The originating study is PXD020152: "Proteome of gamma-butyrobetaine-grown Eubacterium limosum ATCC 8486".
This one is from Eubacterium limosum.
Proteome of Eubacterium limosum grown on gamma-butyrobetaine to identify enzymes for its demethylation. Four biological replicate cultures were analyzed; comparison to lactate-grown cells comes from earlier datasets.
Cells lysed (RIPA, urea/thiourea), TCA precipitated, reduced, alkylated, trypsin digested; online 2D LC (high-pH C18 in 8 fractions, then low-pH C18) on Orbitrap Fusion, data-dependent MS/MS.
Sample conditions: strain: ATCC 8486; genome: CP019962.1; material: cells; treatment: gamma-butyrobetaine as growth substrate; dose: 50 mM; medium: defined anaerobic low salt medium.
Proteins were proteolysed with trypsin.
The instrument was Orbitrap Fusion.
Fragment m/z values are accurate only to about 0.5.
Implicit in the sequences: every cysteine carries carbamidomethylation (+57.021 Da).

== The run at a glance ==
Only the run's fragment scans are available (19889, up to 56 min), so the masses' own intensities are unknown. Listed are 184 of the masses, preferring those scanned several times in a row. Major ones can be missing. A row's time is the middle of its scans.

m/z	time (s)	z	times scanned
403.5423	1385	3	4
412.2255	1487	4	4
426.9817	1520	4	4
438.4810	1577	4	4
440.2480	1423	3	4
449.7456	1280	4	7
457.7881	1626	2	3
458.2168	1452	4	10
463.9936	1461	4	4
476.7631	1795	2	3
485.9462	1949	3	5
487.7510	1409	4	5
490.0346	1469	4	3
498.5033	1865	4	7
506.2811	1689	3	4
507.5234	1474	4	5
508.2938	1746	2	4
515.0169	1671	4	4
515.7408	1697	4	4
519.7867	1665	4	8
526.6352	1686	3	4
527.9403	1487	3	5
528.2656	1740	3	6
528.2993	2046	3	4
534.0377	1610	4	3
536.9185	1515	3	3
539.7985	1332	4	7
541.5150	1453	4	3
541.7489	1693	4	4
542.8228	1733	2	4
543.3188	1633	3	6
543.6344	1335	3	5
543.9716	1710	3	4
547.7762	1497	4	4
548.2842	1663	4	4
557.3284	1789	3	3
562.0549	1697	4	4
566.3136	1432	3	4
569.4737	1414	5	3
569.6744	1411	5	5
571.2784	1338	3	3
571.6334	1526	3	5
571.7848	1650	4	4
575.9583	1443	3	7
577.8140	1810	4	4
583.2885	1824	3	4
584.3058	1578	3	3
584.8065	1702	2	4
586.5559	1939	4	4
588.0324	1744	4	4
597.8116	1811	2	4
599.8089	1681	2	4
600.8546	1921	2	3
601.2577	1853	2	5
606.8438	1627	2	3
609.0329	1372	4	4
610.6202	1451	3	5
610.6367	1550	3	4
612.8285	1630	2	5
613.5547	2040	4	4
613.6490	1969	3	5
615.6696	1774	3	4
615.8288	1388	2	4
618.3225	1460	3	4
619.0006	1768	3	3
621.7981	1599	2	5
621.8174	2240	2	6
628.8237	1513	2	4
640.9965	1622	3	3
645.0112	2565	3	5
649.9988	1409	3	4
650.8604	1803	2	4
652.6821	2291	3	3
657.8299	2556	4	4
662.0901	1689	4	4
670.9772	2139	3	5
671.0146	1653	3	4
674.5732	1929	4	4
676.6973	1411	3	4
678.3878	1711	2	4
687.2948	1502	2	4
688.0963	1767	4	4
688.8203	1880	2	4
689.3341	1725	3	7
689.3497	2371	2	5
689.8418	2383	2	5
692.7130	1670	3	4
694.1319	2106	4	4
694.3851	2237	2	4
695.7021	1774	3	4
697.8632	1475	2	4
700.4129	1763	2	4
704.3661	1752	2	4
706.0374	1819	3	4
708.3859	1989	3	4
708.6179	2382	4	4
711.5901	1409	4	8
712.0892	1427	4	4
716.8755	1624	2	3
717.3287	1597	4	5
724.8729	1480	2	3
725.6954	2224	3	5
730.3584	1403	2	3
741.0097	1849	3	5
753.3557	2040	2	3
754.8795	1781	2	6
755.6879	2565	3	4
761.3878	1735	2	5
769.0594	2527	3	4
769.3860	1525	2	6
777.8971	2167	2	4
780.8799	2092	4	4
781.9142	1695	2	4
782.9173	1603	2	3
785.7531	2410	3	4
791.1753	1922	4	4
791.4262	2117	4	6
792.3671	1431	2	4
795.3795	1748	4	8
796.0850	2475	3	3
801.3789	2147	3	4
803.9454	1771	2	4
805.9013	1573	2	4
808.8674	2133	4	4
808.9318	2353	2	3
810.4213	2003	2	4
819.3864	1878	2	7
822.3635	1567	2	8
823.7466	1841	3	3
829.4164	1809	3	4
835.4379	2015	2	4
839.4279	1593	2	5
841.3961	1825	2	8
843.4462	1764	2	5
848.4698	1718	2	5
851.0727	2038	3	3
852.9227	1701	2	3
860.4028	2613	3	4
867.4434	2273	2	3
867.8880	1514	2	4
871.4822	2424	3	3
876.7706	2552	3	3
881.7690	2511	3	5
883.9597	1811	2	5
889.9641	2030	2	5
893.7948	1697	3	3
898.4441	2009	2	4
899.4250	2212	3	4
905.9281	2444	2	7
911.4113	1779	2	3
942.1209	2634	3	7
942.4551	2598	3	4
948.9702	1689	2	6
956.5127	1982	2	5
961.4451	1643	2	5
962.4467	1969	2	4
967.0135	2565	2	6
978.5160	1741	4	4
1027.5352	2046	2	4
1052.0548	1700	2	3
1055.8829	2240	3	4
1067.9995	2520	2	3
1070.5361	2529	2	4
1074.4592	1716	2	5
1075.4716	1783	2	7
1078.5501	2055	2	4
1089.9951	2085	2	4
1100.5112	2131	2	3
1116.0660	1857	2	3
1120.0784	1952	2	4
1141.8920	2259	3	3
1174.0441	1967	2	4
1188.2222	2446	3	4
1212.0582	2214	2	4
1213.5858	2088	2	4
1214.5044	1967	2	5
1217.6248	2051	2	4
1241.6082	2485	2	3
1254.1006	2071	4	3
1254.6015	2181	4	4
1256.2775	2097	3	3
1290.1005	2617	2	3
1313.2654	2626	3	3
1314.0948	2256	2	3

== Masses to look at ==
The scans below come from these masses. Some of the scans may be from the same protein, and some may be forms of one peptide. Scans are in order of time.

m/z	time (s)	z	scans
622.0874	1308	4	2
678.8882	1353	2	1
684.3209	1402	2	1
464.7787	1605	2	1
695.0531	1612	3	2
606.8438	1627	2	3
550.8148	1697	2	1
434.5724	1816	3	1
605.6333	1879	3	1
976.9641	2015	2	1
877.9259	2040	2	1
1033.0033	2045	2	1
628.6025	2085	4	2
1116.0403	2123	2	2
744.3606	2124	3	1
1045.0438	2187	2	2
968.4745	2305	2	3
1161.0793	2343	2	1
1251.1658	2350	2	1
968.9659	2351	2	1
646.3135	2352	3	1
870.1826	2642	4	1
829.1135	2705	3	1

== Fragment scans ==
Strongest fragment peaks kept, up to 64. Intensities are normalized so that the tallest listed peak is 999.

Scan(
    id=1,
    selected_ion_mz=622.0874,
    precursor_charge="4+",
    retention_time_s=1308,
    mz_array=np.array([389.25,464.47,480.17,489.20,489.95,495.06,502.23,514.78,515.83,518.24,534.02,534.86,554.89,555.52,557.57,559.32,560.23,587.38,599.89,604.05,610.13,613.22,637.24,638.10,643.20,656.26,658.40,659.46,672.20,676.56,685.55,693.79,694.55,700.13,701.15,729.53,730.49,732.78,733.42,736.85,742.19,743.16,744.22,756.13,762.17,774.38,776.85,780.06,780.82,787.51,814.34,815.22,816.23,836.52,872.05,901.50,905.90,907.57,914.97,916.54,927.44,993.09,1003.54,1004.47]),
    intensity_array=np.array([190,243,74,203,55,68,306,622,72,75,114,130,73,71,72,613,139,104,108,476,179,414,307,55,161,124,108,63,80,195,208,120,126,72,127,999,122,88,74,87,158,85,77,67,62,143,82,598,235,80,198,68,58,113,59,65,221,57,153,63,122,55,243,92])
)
Top candidate: AMLQDIAALTGGQVISEEVGLELK [0.99]
Source protein: Chaperonin GroEL (groEL, A0AAC9W3R0)
Peak labels: 389.25 y(3); 502.23 y(4); 559.32 y(5); 658.40 y(6); 787.51 y(7); 916.54 y(8); 1003.54 y(9); 701.15 y(13)^2; 729.53 y(14)^2; 780.06 y(15)^2; 836.52 y(16)^2; 872.05 y(17)^2; 907.57 y(18)^2; 814.34 b(8); 927.44 b(9); 514.78 b(10)^2; 685.55 b(14)^2; 742.19 b(15)^2; 676.56 b(14)-H2O^2; 672.20 b(6) or y(12)^2; 560.23 y(5) isotope; 815.22 b(8) isotope; 1004.47 y(9) isotope

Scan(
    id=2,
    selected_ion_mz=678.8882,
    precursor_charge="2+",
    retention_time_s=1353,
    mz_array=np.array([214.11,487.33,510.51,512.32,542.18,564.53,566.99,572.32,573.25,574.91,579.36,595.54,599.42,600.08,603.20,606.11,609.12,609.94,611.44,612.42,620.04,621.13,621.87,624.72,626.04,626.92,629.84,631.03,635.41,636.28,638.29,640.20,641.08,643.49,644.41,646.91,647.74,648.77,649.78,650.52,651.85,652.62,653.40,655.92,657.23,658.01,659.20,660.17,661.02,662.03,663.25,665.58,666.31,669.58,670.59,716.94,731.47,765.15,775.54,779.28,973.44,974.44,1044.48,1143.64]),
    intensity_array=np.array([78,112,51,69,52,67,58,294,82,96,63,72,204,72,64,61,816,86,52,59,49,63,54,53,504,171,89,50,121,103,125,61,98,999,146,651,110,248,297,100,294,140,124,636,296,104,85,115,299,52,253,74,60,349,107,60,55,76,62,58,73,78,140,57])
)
Top candidate: NVVAGANPM[Oxidation]VLKK [0.99]
Source protein: Chaperonin GroEL (groEL, A0AAC9W3R0)
Peak labels: 487.33 y(4); 731.47 y(6); 973.44 y(9); 1044.48 y(10); 1143.64 y(11); 572.32 y(11)^2; 621.87 y(12)^2; 214.11 b(2); 512.32 b(6); 626.04 b(7); 609.12 b(7)-NH3; 669.58 precursor-H2O^2; 609.94 b(7)-NH3 isotope; 626.92 b(7) isotope

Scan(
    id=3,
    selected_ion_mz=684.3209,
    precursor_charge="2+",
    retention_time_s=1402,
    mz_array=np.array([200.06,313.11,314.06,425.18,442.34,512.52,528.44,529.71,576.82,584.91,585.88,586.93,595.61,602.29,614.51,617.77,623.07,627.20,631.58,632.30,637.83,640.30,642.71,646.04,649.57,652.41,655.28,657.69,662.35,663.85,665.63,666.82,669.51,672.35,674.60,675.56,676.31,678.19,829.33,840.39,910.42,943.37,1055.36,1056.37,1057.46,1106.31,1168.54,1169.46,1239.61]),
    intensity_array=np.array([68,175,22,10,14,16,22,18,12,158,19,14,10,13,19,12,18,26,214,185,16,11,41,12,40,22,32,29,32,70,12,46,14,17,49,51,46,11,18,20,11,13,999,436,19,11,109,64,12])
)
Top candidate: AQIPETTSDYDK [0.99]
Source protein: Chaperonin GroEL (groEL, A0AAC9W3R0)
Peak labels: 425.18 y(3); 627.20 y(5); 1055.36 y(9); 528.44 y(9)^2; 1168.54 y(10); 584.91 y(10)^2; 200.06 b(2); 313.11 b(3); 640.30 b(6); 943.37 b(9); 1056.37 y(9) isotope; 1169.46 y(10) isotope

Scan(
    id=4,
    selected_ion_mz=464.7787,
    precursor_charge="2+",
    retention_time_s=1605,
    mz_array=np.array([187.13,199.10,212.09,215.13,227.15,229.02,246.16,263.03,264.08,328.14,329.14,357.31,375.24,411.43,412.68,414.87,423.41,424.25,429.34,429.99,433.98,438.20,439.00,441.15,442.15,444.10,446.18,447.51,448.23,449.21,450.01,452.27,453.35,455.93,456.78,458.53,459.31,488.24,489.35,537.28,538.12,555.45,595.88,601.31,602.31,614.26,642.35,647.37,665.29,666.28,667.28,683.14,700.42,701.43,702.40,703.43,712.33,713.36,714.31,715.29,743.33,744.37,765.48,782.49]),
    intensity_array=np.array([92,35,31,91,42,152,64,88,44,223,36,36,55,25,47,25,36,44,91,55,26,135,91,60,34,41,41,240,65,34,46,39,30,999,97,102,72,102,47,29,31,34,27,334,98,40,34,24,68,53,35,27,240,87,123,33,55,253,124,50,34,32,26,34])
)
Top candidate: NNVLLEVK [0.99]
Source protein: ABC transporter ATP-binding protein (B2M23_13695, A0A1H0VS15)
Peak labels: 246.16 y(2); 375.24 y(3); 488.24 y(4); 601.31 y(5); 700.42 y(6); 229.02 b(2); 328.14 b(3); 441.15 b(4); 782.49 b(7); 212.09 b(2)-NH3; 424.25 b(4)-NH3; 537.28 b(5)-NH3; 665.29 b(6)-H2O; 455.93 precursor-H2O^2; 602.31 y(5) isotope; 701.43 y(6) isotope

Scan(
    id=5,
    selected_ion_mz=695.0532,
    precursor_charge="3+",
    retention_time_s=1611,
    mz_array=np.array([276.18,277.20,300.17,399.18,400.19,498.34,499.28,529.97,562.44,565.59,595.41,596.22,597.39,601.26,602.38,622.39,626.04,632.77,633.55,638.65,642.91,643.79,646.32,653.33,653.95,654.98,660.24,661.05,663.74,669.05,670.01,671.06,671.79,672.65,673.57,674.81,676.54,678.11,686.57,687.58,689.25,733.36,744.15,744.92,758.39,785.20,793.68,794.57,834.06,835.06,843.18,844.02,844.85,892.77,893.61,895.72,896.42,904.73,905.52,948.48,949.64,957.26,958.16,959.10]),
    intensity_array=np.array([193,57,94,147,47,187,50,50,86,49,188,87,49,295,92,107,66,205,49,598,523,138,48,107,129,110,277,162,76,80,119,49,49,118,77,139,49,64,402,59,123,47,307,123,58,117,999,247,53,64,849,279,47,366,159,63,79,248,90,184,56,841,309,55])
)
Top candidate: AVEVVVDELKANSKPVETR [0.99]
Source protein: Chaperonin GroEL (groEL, A0AAC9W3R0)
Peak labels: 276.18 y(2); 601.26 y(5); 565.59 y(10)^2; 686.57 y(12)^2; 744.15 y(13)^2; 793.68 y(14)^2; 843.18 y(15)^2; 562.44 y(15)^3; 892.77 y(16)^2; 957.26 y(17)^2; 638.65 y(17)^3; 300.17 b(3); 399.18 b(4); 498.34 b(5); 904.73 b(17)^2; 669.05 b(13)-H2O^2; 689.25 precursor-H2O^3; 400.19 b(4) isotope; 499.28 b(5) isotope; 602.38 y(5) isotope

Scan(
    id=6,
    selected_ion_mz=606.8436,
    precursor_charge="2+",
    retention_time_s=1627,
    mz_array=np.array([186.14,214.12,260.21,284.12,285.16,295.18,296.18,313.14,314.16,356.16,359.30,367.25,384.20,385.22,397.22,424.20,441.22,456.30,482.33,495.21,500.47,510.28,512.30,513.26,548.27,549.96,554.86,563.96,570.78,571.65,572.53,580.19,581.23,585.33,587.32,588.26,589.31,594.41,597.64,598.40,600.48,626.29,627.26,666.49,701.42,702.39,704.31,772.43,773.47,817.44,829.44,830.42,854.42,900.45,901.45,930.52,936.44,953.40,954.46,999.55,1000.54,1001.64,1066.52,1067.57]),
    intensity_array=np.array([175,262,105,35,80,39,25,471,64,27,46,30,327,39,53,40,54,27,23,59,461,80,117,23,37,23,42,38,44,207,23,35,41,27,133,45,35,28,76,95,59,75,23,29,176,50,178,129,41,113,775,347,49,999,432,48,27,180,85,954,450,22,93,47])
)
Relative to scan 2, this peptide measures about 144.09 Da lighter. The peaks in common include that scan's b(2), b(6) and b(7). Shifted by that mass, divided by the ion's charge: that scan's y(6) to 587.32 (y(5) here), y(9) to 829.44 (y(8) here), y(10) to 900.45 (y(9) here), y(11) to 999.55 (y(10) here), y(11)^2 to 500.47 (y(10)^2 here).
Top candidate: NVVAGANPMVLK [0.99]
Source protein: Chaperonin GroEL (groEL, A0AAC9W3R0)
Peak labels: 260.21 y(2); 359.30 y(3); 587.32 y(5); 701.42 y(6); 772.43 y(7); 829.44 y(8); 900.45 y(9); 999.55 y(10); 500.47 y(10)^2; 549.96 y(11)^2; 214.12 b(2); 313.14 b(3); 384.20 b(4); 441.22 b(5); 512.30 b(6); 626.29 b(7); 854.42 b(9); 953.40 b(10); 1066.52 b(11); 295.18 b(3)-H2O; 367.25 b(4)-NH3; 424.20 b(5)-NH3; 495.21 b(6)-NH3; 936.44 b(10)-NH3; 186.14 a(2); 285.16 a(3); 356.16 a(4); 385.22 b(4) isotope; 513.26 b(6) isotope; 588.26 y(5) isotope; 627.26 b(7) isotope; 702.39 y(6) isotope; 773.47 y(7) isotope; 830.42 y(8) isotope; 901.45 y(9) isotope; 954.46 b(10) isotope; 1000.54 y(10) isotope; 1067.57 b(11) isotope

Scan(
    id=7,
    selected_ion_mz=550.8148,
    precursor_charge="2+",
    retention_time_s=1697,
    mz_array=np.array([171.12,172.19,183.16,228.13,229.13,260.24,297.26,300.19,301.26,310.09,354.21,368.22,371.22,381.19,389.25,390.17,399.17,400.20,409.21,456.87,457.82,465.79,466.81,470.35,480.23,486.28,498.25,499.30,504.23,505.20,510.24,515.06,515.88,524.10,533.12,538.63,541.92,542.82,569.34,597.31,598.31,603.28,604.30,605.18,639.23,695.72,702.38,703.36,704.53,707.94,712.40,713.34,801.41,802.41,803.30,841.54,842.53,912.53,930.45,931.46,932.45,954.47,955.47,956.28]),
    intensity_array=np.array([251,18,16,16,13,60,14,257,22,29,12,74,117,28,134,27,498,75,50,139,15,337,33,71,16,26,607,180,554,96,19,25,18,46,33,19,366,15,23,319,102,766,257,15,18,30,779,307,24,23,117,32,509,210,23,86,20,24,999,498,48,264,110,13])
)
Relative to scan 5, the neutral mass is about 982.52 Da lighter. Recurring here: that scan's b(3), b(4) and b(5). Shifted by that mass, divided by the ion's charge: scan 5's y(17)^2 to 465.79 (y(8)^2 here).
Top candidate: AVEVVVDELK [0.99]
Source protein: Chaperonin GroEL (groEL, A0AAC9W3R0)
Peak labels: 260.24 y(2); 389.25 y(3); 504.23 y(4); 603.28 y(5); 702.38 y(6); 801.41 y(7); 930.45 y(8); 465.79 y(8)^2; 171.12 b(2); 300.19 b(3); 399.17 b(4); 498.25 b(5); 597.31 b(6); 712.40 b(7); 841.54 b(8); 954.47 b(9); 486.28 y(4)-H2O; 912.53 y(8)-H2O; 456.87 y(8)-H2O^2; 381.19 b(4)-H2O; 480.23 b(5)-H2O; 470.35 a(5); 569.34 a(6); 371.22 a(4) or y(3)-H2O; 541.92 precursor-H2O^2; 390.17 y(3) isotope; 400.20 b(4) isotope; 499.30 b(5) isotope; 505.20 y(4) isotope; 598.31 b(6) isotope; 604.30 y(5) isotope; 703.36 y(6) isotope; 713.34 b(7) isotope; 802.41 y(7) isotope; 842.53 b(8) isotope; 931.46 y(8) isotope; 955.47 b(9) isotope

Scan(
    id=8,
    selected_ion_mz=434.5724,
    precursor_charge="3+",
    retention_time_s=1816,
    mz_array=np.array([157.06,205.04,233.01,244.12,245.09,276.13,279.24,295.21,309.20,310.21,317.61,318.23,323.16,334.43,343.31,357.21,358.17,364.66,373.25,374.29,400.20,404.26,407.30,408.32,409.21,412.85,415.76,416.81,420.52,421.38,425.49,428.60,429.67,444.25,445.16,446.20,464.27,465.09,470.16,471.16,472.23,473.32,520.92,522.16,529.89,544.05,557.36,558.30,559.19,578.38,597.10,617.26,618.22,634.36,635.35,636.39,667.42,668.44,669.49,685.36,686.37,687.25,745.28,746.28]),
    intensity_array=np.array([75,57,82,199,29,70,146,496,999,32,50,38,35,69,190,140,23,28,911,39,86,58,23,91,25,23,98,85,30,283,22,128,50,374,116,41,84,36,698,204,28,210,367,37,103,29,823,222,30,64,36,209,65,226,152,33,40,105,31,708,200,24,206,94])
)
Top candidate: HGQFFQLSLPK [0.99]
Source protein: Anaerobic sulfite reductase subunit AsrB (asrB, A0AAC9W424)
Peak labels: 244.12 y(2); 357.21 y(3); 444.25 y(4); 557.36 y(5); 279.24 y(5)^2; 685.36 y(6); 343.31 y(6)^2; 323.16 b(3); 470.16 b(4); 617.26 b(5); 309.20 b(5)^2; 745.28 b(6); 373.25 b(6)^2; 473.32 b(8)^2; 529.89 b(9)^2; 578.38 b(10)^2; 667.42 y(6)-H2O; 464.27 b(8)-H2O^2; 520.92 b(9)-H2O^2; 295.21 a(3); 428.60 precursor-H2O^3; 358.17 y(3) isotope; 445.16 y(4) isotope; 471.16 b(4) isotope; 558.30 y(5) isotope; 618.22 b(5) isotope; 686.37 y(6) isotope; 746.28 b(6) isotope

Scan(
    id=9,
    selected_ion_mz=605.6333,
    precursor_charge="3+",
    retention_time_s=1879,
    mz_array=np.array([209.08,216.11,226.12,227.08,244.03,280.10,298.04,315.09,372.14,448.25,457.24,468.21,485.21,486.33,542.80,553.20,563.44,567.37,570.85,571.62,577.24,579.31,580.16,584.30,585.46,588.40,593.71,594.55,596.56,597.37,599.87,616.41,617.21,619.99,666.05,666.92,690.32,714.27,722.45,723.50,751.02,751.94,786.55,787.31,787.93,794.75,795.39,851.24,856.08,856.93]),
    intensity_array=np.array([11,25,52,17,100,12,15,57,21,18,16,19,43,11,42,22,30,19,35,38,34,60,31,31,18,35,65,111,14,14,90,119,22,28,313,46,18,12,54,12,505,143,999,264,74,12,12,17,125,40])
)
Top candidate: NEAGIVFHQELESWR [0.99]
Source protein: Anaerobic sulfite reductase subunit AsrB (asrB, A0AAC9W424)
Peak labels: 577.24 y(4); 542.80 y(8)^2; 616.41 y(9)^2; 666.05 y(10)^2; 722.45 y(11)^2; 751.02 y(12)^2; 786.55 y(13)^2; 244.03 b(2); 315.09 b(3); 372.14 b(4); 485.21 b(5); 584.30 b(6); 563.44 b(10)^2; 619.99 b(11)^2; 226.12 b(2)-H2O; 216.11 a(2); 599.87 precursor-H2O^3; 486.33 b(5) isotope

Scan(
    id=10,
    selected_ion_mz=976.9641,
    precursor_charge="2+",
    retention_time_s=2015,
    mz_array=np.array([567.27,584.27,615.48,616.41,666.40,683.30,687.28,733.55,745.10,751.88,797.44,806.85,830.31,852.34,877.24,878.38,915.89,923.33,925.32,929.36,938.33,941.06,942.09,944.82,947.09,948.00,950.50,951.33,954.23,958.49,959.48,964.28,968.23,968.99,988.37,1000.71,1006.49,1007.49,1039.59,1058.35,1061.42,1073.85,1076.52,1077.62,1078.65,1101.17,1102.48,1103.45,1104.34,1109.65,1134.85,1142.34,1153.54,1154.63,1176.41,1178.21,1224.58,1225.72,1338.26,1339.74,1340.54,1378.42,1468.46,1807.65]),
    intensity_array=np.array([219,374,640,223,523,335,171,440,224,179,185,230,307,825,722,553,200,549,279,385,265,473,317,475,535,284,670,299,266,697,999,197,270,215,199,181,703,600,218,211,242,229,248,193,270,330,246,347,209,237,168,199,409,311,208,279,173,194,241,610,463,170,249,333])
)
Top candidate: EIELEDAFEN[Deamidated]M[Oxidation]GAQLVK [0.80]; alternatively EIELEDAFENM[Oxidation]GAQ[Deamidated]LVK [0.05]
The fragments leave the site open.
Source protein: Chaperonin GroEL (groEL, A0AAC9W3R0)
Peak labels under the best match: 615.48 y(6); 877.24 y(8); 1006.49 y(9); 1153.54 y(10); 1224.58 y(11); 1339.74 y(12); 1468.46 y(13); 1076.52 b(9); 929.36 b(8)-H2O; 1058.35 b(9)-H2O; 1378.42 b(12)-NH3; 968.23 precursor-H2O^2; 616.41 y(6) isotope; 1077.62 b(9) isotope; 1154.63 y(10) isotope

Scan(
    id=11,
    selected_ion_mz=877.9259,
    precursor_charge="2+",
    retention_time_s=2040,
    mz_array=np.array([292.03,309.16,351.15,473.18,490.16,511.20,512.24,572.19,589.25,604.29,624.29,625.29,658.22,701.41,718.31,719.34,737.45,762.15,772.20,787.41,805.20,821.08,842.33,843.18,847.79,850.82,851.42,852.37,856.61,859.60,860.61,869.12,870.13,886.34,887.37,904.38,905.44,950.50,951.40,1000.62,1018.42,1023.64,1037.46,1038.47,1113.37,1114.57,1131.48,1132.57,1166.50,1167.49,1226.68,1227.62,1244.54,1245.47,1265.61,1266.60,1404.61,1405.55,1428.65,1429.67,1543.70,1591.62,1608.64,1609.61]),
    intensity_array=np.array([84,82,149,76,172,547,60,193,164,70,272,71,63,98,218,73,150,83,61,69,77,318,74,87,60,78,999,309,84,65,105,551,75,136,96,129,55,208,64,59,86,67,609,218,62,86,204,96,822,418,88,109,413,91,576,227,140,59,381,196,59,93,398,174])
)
Top candidate: NPDYVESVNLICGFK [0.99]
Source protein: Anaerobic sulfite reductase subunit AsrB (asrB, A0AAC9W424)
Peak labels: 351.15 y(3); 511.20 y(4); 624.29 y(5); 737.45 y(6); 851.42 y(7); 950.50 y(8); 1037.46 y(9); 1166.50 y(10); 1265.61 y(11); 1428.65 y(12); 1543.70 y(13); 772.20 y(13)^2; 821.08 y(14)^2; 490.16 b(4); 589.25 b(5); 718.31 b(6); 805.20 b(7); 904.38 b(8); 1018.42 b(9); 1131.48 b(10); 1244.54 b(11); 1404.61 b(12); 1608.64 b(14); 309.16 b(3)-H2O; 473.18 b(4)-NH3; 572.19 b(5)-NH3; 787.41 b(7)-H2O; 886.34 b(8)-H2O; 1113.37 b(10)-H2O; 1114.57 b(10)-NH3; 1227.62 b(11)-NH3; 1591.62 b(14)-NH3; 869.12 precursor-H2O^2; 512.24 y(4) isotope; 625.29 y(5) isotope; 852.37 y(7) isotope; 905.44 b(8) isotope; 951.40 y(8) isotope; 1038.47 y(9) isotope; 1132.57 b(10) isotope; 1167.49 y(10) isotope; 1245.47 b(11) isotope; 1266.60 y(11) isotope; 1405.55 b(12) isotope; 1429.67 y(12) isotope; 1609.61 b(14) isotope

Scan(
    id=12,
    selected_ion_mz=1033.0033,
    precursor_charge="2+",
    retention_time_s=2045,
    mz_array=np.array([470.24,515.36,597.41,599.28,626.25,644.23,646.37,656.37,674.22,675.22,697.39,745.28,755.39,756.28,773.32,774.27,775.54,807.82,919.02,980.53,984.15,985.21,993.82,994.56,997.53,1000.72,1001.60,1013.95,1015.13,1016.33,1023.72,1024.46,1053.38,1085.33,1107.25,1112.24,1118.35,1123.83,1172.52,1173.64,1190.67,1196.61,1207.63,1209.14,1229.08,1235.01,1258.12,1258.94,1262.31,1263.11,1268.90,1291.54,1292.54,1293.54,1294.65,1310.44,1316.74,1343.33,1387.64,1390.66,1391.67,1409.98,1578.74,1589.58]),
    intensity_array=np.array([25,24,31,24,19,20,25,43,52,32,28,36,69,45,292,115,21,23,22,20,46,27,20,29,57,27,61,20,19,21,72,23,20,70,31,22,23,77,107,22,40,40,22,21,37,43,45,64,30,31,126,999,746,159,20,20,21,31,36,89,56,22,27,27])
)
Top candidate: AGVEEGMVPGGGSAFIETLDK at M+1 [0.90]
Source protein: Chaperonin GroEL (groEL, A0AAC9W3R0)
Peak labels: 1291.54 y(13); 1390.66 y(14); 1578.74 y(16); 919.02 y(18)^2; 674.22 b(7); 773.32 b(8); 755.39 b(8)-H2O; 745.28 a(8); 774.27 b(8) isotope; 1292.54 y(13) isotope; 1391.67 y(14) isotope

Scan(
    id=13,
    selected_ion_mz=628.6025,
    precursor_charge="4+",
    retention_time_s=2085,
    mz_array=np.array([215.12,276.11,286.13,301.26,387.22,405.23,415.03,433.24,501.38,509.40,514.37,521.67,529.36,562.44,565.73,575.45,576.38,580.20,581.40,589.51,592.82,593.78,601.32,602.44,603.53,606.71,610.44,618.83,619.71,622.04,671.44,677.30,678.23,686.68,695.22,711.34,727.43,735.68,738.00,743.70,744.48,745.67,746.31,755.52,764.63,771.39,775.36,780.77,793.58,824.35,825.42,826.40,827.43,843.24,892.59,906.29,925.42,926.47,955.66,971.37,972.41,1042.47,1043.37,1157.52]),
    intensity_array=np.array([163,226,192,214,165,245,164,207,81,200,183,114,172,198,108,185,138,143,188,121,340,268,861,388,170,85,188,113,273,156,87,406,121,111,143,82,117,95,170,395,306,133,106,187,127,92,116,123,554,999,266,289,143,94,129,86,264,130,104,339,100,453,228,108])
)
Top candidate: GIEKAVEVVVDELKANSKPVETR at M+1 [0.99]
Source protein: Chaperonin GroEL (groEL, A0AAC9W3R0)
Peak labels: 276.11 y(2); 405.23 y(3); 601.32 y(5); 301.26 y(5)^2; 501.38 y(9)^2; 622.04 y(11)^2; 686.68 y(12)^2; 743.70 y(13)^2; 793.58 y(14)^2; 843.24 y(15)^2; 892.59 y(16)^2; 1042.47 y(19)^2; 727.43 b(7); 826.40 b(8); 925.42 b(9); 755.52 b(14)^2; 955.66 b(18)^2; 711.34 y(6)-H2O; 677.30 y(12)-H2O^2; 602.44 y(5) isotope; 827.43 b(8) isotope; 926.47 b(9) isotope

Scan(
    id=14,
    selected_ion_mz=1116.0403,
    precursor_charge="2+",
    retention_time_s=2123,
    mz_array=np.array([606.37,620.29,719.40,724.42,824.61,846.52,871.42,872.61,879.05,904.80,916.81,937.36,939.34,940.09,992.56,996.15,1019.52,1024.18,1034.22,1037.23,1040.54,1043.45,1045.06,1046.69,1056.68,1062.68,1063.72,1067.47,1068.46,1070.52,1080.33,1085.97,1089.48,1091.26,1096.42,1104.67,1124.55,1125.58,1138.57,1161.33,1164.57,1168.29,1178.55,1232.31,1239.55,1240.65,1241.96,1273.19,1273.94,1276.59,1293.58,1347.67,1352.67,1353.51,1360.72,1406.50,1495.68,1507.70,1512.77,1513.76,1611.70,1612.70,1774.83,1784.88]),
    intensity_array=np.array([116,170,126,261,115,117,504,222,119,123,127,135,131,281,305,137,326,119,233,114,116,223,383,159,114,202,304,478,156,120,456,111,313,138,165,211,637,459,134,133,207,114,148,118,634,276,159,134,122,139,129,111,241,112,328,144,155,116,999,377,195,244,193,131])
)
Top candidate: IDEVYVCLDGPVFNYTQAK [0.99]
Source protein: Anaerobic sulfite reductase subunit AsrB (asrB, A0AAC9W424)
Peak labels: 724.42 y(6); 871.42 y(7); 1067.47 y(9); 1124.55 y(10); 1239.55 y(11); 1352.67 y(12); 1512.77 y(13); 1611.70 y(14); 1774.83 y(15); 620.29 b(5); 719.40 b(6); 992.56 b(8); 1164.57 b(10); 1360.72 b(12); 1507.70 b(13); 1784.88 b(15); 1495.68 y(13)-NH3; 1089.48 b(9)-H2O; 872.61 y(7) isotope; 1068.46 y(9) isotope; 1125.58 y(10) isotope; 1240.65 y(11) isotope; 1353.51 y(12) isotope; 1513.76 y(13) isotope; 1612.70 y(14) isotope

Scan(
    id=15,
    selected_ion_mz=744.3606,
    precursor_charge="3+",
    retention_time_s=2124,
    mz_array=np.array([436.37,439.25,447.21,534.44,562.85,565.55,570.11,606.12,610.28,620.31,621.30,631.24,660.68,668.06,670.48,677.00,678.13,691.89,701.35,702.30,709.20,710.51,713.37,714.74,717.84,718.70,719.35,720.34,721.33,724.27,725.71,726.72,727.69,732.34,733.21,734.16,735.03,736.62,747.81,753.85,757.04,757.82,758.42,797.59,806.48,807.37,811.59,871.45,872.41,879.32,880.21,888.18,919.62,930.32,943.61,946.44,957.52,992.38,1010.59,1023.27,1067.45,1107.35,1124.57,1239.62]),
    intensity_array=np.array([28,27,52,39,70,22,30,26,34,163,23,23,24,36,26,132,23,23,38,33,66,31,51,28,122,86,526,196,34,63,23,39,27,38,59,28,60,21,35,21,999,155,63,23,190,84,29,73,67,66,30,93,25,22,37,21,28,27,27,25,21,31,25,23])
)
Same neutral mass as scan 14, in a different charge state and at about the same time. The peaks in common include scan 14's b(6), b(8), y(6), y(7), y(9), y(10) and y(11).
Top candidate: IDEVYVCLDGPVFNYTQAK [0.99]
Source protein: Anaerobic sulfite reductase subunit AsrB (asrB, A0AAC9W424)
Peak labels: 447.21 y(4); 610.28 y(5); 724.27 y(6); 871.45 y(7); 1067.45 y(9); 534.44 y(9)^2; 1124.57 y(10); 562.85 y(10)^2; 1239.62 y(11); 677.00 y(12)^2; 757.04 y(13)^2; 806.48 y(14)^2; 888.18 y(15)^2; 719.35 b(6); 879.32 b(7); 992.38 b(8); 631.24 b(11)^2; 701.35 b(6)-H2O; 620.31 b(5) or y(11)^2; 720.34 b(6) isotope; 880.21 b(7) isotope

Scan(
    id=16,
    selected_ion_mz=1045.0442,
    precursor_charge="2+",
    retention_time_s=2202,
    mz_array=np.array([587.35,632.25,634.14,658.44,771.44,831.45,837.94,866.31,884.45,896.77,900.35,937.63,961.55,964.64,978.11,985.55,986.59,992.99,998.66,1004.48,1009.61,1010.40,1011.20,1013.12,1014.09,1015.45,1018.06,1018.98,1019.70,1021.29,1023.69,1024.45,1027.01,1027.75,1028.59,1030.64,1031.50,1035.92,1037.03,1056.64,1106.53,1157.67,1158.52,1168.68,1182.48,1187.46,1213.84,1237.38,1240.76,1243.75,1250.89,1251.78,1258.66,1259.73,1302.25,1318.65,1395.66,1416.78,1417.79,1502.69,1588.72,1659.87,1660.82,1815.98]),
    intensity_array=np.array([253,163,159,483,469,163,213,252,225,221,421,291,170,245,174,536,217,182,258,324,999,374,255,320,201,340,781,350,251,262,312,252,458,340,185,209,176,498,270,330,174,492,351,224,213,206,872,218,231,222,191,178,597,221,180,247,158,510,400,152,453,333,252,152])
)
Top candidate: TNDVAGDGTTTATLLAQ[Deamidated]AIVR [0.95]
Source protein: Chaperonin GroEL (groEL, A0AAC9W3R0)
Peak labels: 587.35 y(5); 658.44 y(6); 771.44 y(7); 884.45 y(8); 985.55 y(9); 1056.64 y(10); 1157.67 y(11); 1258.66 y(12); 1416.78 y(14); 1588.72 y(16); 1659.87 y(17); 937.63 y(19)^2; 831.45 b(9); 1318.65 b(14); 1502.69 b(16); 1815.98 b(19); 1240.76 y(12)-H2O; 1015.45 b(11)-H2O; 1187.46 b(13)-H2O; 1035.92 precursor-H2O^2; 986.59 y(9) isotope; 1158.52 y(11) isotope; 1259.73 y(12) isotope; 1417.79 y(14) isotope; 1660.82 y(17) isotope

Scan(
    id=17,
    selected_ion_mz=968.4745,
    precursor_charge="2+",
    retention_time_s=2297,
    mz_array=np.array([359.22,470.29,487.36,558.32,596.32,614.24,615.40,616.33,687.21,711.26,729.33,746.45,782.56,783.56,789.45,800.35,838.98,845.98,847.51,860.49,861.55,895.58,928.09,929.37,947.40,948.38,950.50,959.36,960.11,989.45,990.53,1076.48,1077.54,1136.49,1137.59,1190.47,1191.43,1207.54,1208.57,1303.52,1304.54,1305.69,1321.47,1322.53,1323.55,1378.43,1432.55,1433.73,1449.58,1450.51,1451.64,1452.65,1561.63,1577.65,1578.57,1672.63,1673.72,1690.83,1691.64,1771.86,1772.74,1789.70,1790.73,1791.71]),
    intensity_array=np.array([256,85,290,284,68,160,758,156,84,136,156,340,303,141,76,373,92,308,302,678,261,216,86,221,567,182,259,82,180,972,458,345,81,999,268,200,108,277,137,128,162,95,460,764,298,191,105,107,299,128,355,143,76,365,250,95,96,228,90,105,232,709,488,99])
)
Top candidate: EIELEDAFENMGAQLVK [0.99]
Source protein: Chaperonin GroEL (groEL, A0AAC9W3R0)
Peak labels: 359.22 y(3); 487.36 y(4); 558.32 y(5); 615.40 y(6); 746.45 y(7); 860.49 y(8); 989.45 y(9); 1136.49 y(10); 1207.54 y(11); 1322.53 y(12); 1451.64 y(13); 847.51 y(15)^2; 614.24 b(5); 729.33 b(6); 800.35 b(7); 947.40 b(8); 1076.48 b(9); 1190.47 b(10); 1321.47 b(11); 1378.43 b(12); 1449.58 b(13); 1577.65 b(14); 789.45 b(14)^2; 1690.83 b(15); 1789.70 b(16); 470.29 y(4)-NH3; 1433.73 y(13)-H2O; 596.32 b(5)-H2O; 711.26 b(6)-H2O; 929.37 b(8)-H2O; 1303.52 b(11)-H2O; 1304.54 b(11)-NH3; 1432.55 b(13)-NH3; 1672.63 b(15)-H2O; 1771.86 b(16)-H2O; 1772.74 b(16)-NH3; 959.36 precursor-H2O^2; 616.33 y(6) isotope; 861.55 y(8) isotope; 948.38 b(8) isotope; 990.53 y(9) isotope; 1077.54 b(9) isotope; 1137.59 y(10) isotope; 1191.43 b(10) isotope; 1208.57 y(11) isotope; 1305.69 b(11)-NH3 isotope; 1323.55 y(12) isotope; 1450.51 b(13) isotope; 1452.65 y(13) isotope; 1578.57 b(14) isotope; 1691.64 b(15) isotope; 1790.73 b(16) isotope

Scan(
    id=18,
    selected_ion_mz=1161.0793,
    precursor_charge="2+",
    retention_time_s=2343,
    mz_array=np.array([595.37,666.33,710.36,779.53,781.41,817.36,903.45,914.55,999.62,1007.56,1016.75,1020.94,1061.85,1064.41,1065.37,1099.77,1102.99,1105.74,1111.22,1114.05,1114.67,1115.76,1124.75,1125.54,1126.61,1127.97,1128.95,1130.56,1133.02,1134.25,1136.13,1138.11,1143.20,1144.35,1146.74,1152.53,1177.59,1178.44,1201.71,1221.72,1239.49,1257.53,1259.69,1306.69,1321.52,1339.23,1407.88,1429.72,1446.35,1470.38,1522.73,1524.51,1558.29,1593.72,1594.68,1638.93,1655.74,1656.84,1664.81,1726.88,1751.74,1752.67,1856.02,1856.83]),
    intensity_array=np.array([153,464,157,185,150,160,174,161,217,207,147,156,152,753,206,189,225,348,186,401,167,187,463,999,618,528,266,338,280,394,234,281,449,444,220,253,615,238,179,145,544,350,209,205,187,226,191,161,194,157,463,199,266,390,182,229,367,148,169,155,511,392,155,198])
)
Top candidate: AQVASISAADTEIGDLIAEAM[Oxidation]TK [0.99]
Source protein: Chaperonin GroEL (groEL, A0AAC9W3R0)
Peak labels: 666.33 y(6); 1007.56 y(9); 1064.41 y(10); 1177.59 y(11); 1306.69 y(12); 1522.73 y(14); 1593.72 y(15); 1664.81 y(16); 1751.74 y(17); 1125.54 y(22)^2; 1257.53 b(13); 1429.72 b(15); 1655.74 b(17); 1726.88 b(18); 710.36 b(8)-H2O; 781.41 b(9)-H2O; 1239.49 b(13)-H2O; 1065.37 y(10) isotope; 1178.44 y(11) isotope; 1594.68 y(15) isotope; 1656.84 b(17) isotope; 1752.67 y(17) isotope

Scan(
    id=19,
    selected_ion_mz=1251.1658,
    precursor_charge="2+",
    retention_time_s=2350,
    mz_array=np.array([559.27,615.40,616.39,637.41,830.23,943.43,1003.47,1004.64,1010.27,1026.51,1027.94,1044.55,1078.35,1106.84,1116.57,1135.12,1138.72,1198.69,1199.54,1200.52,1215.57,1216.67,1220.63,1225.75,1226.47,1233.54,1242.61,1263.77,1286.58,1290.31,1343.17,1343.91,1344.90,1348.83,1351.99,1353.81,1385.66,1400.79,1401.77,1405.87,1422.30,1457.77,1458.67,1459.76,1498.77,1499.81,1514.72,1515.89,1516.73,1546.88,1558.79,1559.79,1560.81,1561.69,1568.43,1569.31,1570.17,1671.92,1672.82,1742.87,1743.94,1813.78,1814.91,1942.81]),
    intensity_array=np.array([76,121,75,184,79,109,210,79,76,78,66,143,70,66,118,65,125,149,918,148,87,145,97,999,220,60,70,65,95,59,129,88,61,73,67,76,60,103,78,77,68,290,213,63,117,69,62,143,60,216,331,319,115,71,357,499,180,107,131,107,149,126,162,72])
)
Relative to scan 1, this peptide measures about 16.00 Da heavier. The peaks in common include that scan's y(5) and y(9). Moved by the same mass: that scan's b(8) to 830.23, b(9) to 943.43.
Top candidate: AM[Oxidation]LQDIAALTGGQVISEEVGLELK [0.90]
Source protein: Chaperonin GroEL (groEL, A0AAC9W3R0)
Peak labels: 559.27 y(5); 1003.47 y(9); 1116.57 y(10); 1400.79 y(13); 1457.77 y(14); 1558.79 y(15); 1671.92 y(16); 1742.87 y(17); 830.23 b(8); 943.43 b(9); 1044.55 b(10); 1286.58 b(13); 1385.66 b(14); 1498.77 b(15); 1942.81 b(19); 1198.69 y(11)-NH3; 1026.51 b(10)-H2O; 1215.57 y(11) or y(23)^2; 1004.64 y(9) isotope; 1401.77 y(13) isotope; 1458.67 y(14) isotope; 1499.81 b(15) isotope; 1559.79 y(15) isotope; 1672.82 y(16) isotope

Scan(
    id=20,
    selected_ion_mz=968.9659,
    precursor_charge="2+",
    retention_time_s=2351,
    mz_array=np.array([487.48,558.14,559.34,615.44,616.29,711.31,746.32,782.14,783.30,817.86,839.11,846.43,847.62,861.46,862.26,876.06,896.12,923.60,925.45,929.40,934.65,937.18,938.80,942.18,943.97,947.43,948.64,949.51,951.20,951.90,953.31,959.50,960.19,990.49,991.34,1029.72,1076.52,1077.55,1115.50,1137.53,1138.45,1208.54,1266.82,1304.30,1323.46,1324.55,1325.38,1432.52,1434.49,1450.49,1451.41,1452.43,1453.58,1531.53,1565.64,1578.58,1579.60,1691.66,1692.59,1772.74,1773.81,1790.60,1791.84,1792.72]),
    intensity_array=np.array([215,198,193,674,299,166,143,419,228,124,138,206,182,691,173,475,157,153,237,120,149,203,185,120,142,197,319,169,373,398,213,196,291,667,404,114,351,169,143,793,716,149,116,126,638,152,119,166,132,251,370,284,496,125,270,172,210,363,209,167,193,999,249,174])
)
Against scan 17, this peptide measures about 0.98 Da heavier. Recurring here: scan 17's b(8), b(9), y(4), y(5), y(6) and y(7).
Top candidate: EIELEDAFEN[Deamidated]MGAQLVK [0.98]
Source protein: Chaperonin GroEL (groEL, A0AAC9W3R0)
Peak labels: 487.48 y(4); 558.14 y(5); 615.44 y(6); 746.32 y(7); 861.46 y(8); 990.49 y(9); 1137.53 y(10); 1208.54 y(11); 1323.46 y(12); 1565.64 y(14); 947.43 b(8); 1076.52 b(9); 1450.49 b(13); 1578.58 b(14); 1691.66 b(15); 1790.60 b(16); 1434.49 y(13)-H2O; 711.31 b(6)-H2O; 782.14 b(7)-H2O; 929.40 b(8)-H2O; 1432.52 b(13)-H2O; 1772.74 b(16)-H2O; 960.19 precursor-H2O^2; 616.29 y(6) isotope; 783.30 b(7)-H2O isotope; 991.34 y(9) isotope; 1077.55 b(9) isotope; 1138.45 y(10) isotope; 1324.55 y(12) isotope; 1579.60 b(14) isotope; 1692.59 b(15) isotope; 1773.81 b(16)-H2O isotope

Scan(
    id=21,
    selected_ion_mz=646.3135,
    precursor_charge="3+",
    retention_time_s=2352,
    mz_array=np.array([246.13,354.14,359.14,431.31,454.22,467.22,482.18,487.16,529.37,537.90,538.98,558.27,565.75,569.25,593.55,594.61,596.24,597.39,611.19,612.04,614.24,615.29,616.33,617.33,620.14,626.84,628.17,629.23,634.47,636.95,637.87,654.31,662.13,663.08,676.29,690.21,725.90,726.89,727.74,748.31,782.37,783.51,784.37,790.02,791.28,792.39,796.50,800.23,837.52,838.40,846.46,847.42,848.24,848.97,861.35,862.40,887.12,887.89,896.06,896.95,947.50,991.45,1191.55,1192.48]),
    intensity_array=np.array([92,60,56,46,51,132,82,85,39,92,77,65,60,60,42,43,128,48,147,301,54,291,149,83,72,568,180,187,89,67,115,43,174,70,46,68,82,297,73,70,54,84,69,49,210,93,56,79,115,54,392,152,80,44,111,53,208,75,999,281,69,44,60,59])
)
The same neutral mass as scan 20, at another charge and at about the same time. The peaks in common include that scan's b(8), y(4), y(5), y(6) and y(8).
Top candidate: EIELEDAFEN[Deamidated]MGAQLVK [0.98]
Source protein: Chaperonin GroEL (groEL, A0AAC9W3R0)
Peak labels: 246.13 y(2); 359.14 y(3); 487.16 y(4); 558.27 y(5); 615.29 y(6); 861.35 y(8); 431.31 y(8)^2; 569.25 y(10)^2; 726.89 y(13)^2; 783.51 y(14)^2; 614.24 b(5); 800.23 b(7); 947.50 b(8); 690.21 b(12)^2; 725.90 b(13)^2; 790.02 b(14)^2; 846.46 b(15)^2; 896.06 b(16)^2; 354.14 b(3)-H2O; 467.22 b(4)-H2O; 782.37 b(7)-H2O; 837.52 b(15)-H2O^2; 887.12 b(16)-H2O^2; 596.24 b(10)^2 or b(5)-H2O; 662.13 y(12)^2 or b(11)^2; 616.33 y(6) isotope; 862.40 y(8) isotope

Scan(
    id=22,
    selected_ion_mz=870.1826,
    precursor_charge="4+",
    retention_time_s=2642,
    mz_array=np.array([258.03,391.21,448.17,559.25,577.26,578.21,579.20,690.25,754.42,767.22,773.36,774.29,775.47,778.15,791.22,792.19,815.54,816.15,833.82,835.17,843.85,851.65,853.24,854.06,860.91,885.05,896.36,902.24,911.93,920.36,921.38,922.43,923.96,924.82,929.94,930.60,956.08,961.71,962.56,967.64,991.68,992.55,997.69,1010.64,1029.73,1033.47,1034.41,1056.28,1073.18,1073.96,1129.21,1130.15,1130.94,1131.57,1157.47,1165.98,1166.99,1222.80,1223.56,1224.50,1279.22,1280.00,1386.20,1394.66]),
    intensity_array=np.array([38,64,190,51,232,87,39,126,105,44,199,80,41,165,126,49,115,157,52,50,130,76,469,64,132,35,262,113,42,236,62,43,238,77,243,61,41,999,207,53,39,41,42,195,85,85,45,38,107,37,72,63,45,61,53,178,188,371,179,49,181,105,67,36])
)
Top candidate: AGVEEGMVPGGGSAFIETLDKVDALIETLEGDEK at M+1 [0.90]
Source protein: Chaperonin GroEL (groEL, A0AAC9W3R0)
Peak labels: 391.21 y(3); 448.17 y(4); 577.26 y(5); 690.25 y(6); 791.22 y(7); 920.36 y(8); 1033.47 y(9); 1073.18 b(22)^2; 1165.98 b(24)^2; 1222.80 b(25)^2; 1279.22 b(26)^2; 1394.66 b(28)^2; 258.03 y(2)-H2O; 559.25 y(5)-H2O; 773.36 b(8) or y(7)-H2O; 902.24 b(19)^2 or y(26)^3; 578.21 y(5) isotope; 792.19 y(7) isotope; 921.38 y(8) isotope; 1034.41 y(9) isotope

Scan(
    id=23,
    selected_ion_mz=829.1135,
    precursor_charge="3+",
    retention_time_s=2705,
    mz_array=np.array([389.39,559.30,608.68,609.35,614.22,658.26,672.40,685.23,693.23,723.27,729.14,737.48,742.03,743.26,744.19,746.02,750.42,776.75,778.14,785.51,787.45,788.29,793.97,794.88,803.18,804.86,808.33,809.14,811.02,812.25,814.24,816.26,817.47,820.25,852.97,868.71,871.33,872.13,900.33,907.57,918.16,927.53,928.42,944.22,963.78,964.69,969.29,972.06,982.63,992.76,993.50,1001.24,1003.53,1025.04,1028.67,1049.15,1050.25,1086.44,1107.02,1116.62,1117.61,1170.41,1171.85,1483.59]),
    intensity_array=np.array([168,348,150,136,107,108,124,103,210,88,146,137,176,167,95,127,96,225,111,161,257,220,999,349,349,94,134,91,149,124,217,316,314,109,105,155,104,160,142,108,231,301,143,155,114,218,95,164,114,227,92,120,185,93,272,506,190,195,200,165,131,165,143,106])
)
The same neutral mass as scan 1, in a different charge state, but 23 min later. Recurring here: scan 1's b(9), b(15)^2, y(7), y(9), y(17)^2 and y(18)^2.
Top candidate: AMLQDIAALTGGQVISEEVGLELK [0.99]
Source protein: Chaperonin GroEL (groEL, A0AAC9W3R0)
Peak labels: 787.45 y(7); 1003.53 y(9); 1116.62 y(10); 872.13 y(17)^2; 907.57 y(18)^2; 927.53 b(9); 1028.67 b(10); 742.03 b(15)^2; 785.51 b(16)^2; 992.76 b(20)^2; 1049.15 b(21)^2; 1170.41 b(23)^2; 559.30 y(5) or b(5); 672.40 b(6) or y(12)^2; 928.42 b(9) isotope; 1117.61 y(10) isotope

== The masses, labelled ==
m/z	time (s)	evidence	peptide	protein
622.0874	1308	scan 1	AMLQDIAALTGGQVISEEVGLELK	groEL
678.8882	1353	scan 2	NVVAGANPM[Oxidation]VLKK	groEL
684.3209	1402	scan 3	AQIPETTSDYDK	groEL
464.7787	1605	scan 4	NNVLLEVK	ABC transporter ATP-binding protein (A0A1H0VS15)
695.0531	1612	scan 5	AVEVVVDELKANSKPVETR	groEL
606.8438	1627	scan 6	NVVAGANPMVLK	groEL
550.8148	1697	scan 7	AVEVVVDELK	groEL
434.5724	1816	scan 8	HGQFFQLSLPK	asrB
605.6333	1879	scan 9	NEAGIVFHQELESWR	asrB
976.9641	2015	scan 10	EIELEDAFEN[Deamidated]M[Oxidation]GAQLVK (site uncertain)	groEL
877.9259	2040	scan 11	NPDYVESVNLICGFK	asrB
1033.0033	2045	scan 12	AGVEEGMVPGGGSAFIETLDK at M+1	groEL
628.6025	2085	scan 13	GIEKAVEVVVDELKANSKPVETR at M+1	groEL
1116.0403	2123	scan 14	IDEVYVCLDGPVFNYTQAK	asrB
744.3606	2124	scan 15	IDEVYVCLDGPVFNYTQAK	asrB
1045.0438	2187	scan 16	TNDVAGDGTTTATLLAQ[Deamidated]AIVR	groEL
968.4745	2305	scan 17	EIELEDAFENMGAQLVK	groEL
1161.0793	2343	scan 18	AQVASISAADTEIGDLIAEAM[Oxidation]TK	groEL
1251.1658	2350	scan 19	AM[Oxidation]LQDIAALTGGQVISEEVGLELK	groEL
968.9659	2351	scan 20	EIELEDAFEN[Deamidated]MGAQLVK	groEL
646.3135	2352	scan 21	EIELEDAFEN[Deamidated]MGAQLVK	groEL
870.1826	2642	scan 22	AGVEEGMVPGGGSAFIETLDKVDALIETLEGDEK at M+1	groEL
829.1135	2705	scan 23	AMLQDIAALTGGQVISEEVGLELK	groEL

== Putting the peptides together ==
- Scans 1, 2, 3, 5, 6, 7, 10, 12, 13, 16, 17, 18, 19, 20, 21, 22 and 23: 12 peptides of Chaperonin GroEL (groEL, A0AAC9W3R0). These scans cover residues 58-74, 80-100, 105-140, 144-166, 285-308, 349-360 and 403-436 of its 542 residues.
- Scans 8, 9, 11, 14 and 15: 4 peptides of Anaerobic sulfite reductase subunit AsrB (asrB, A0AAC9W424). These scans cover residues 35-45, 126-155 and 241-259 of its 263 residues.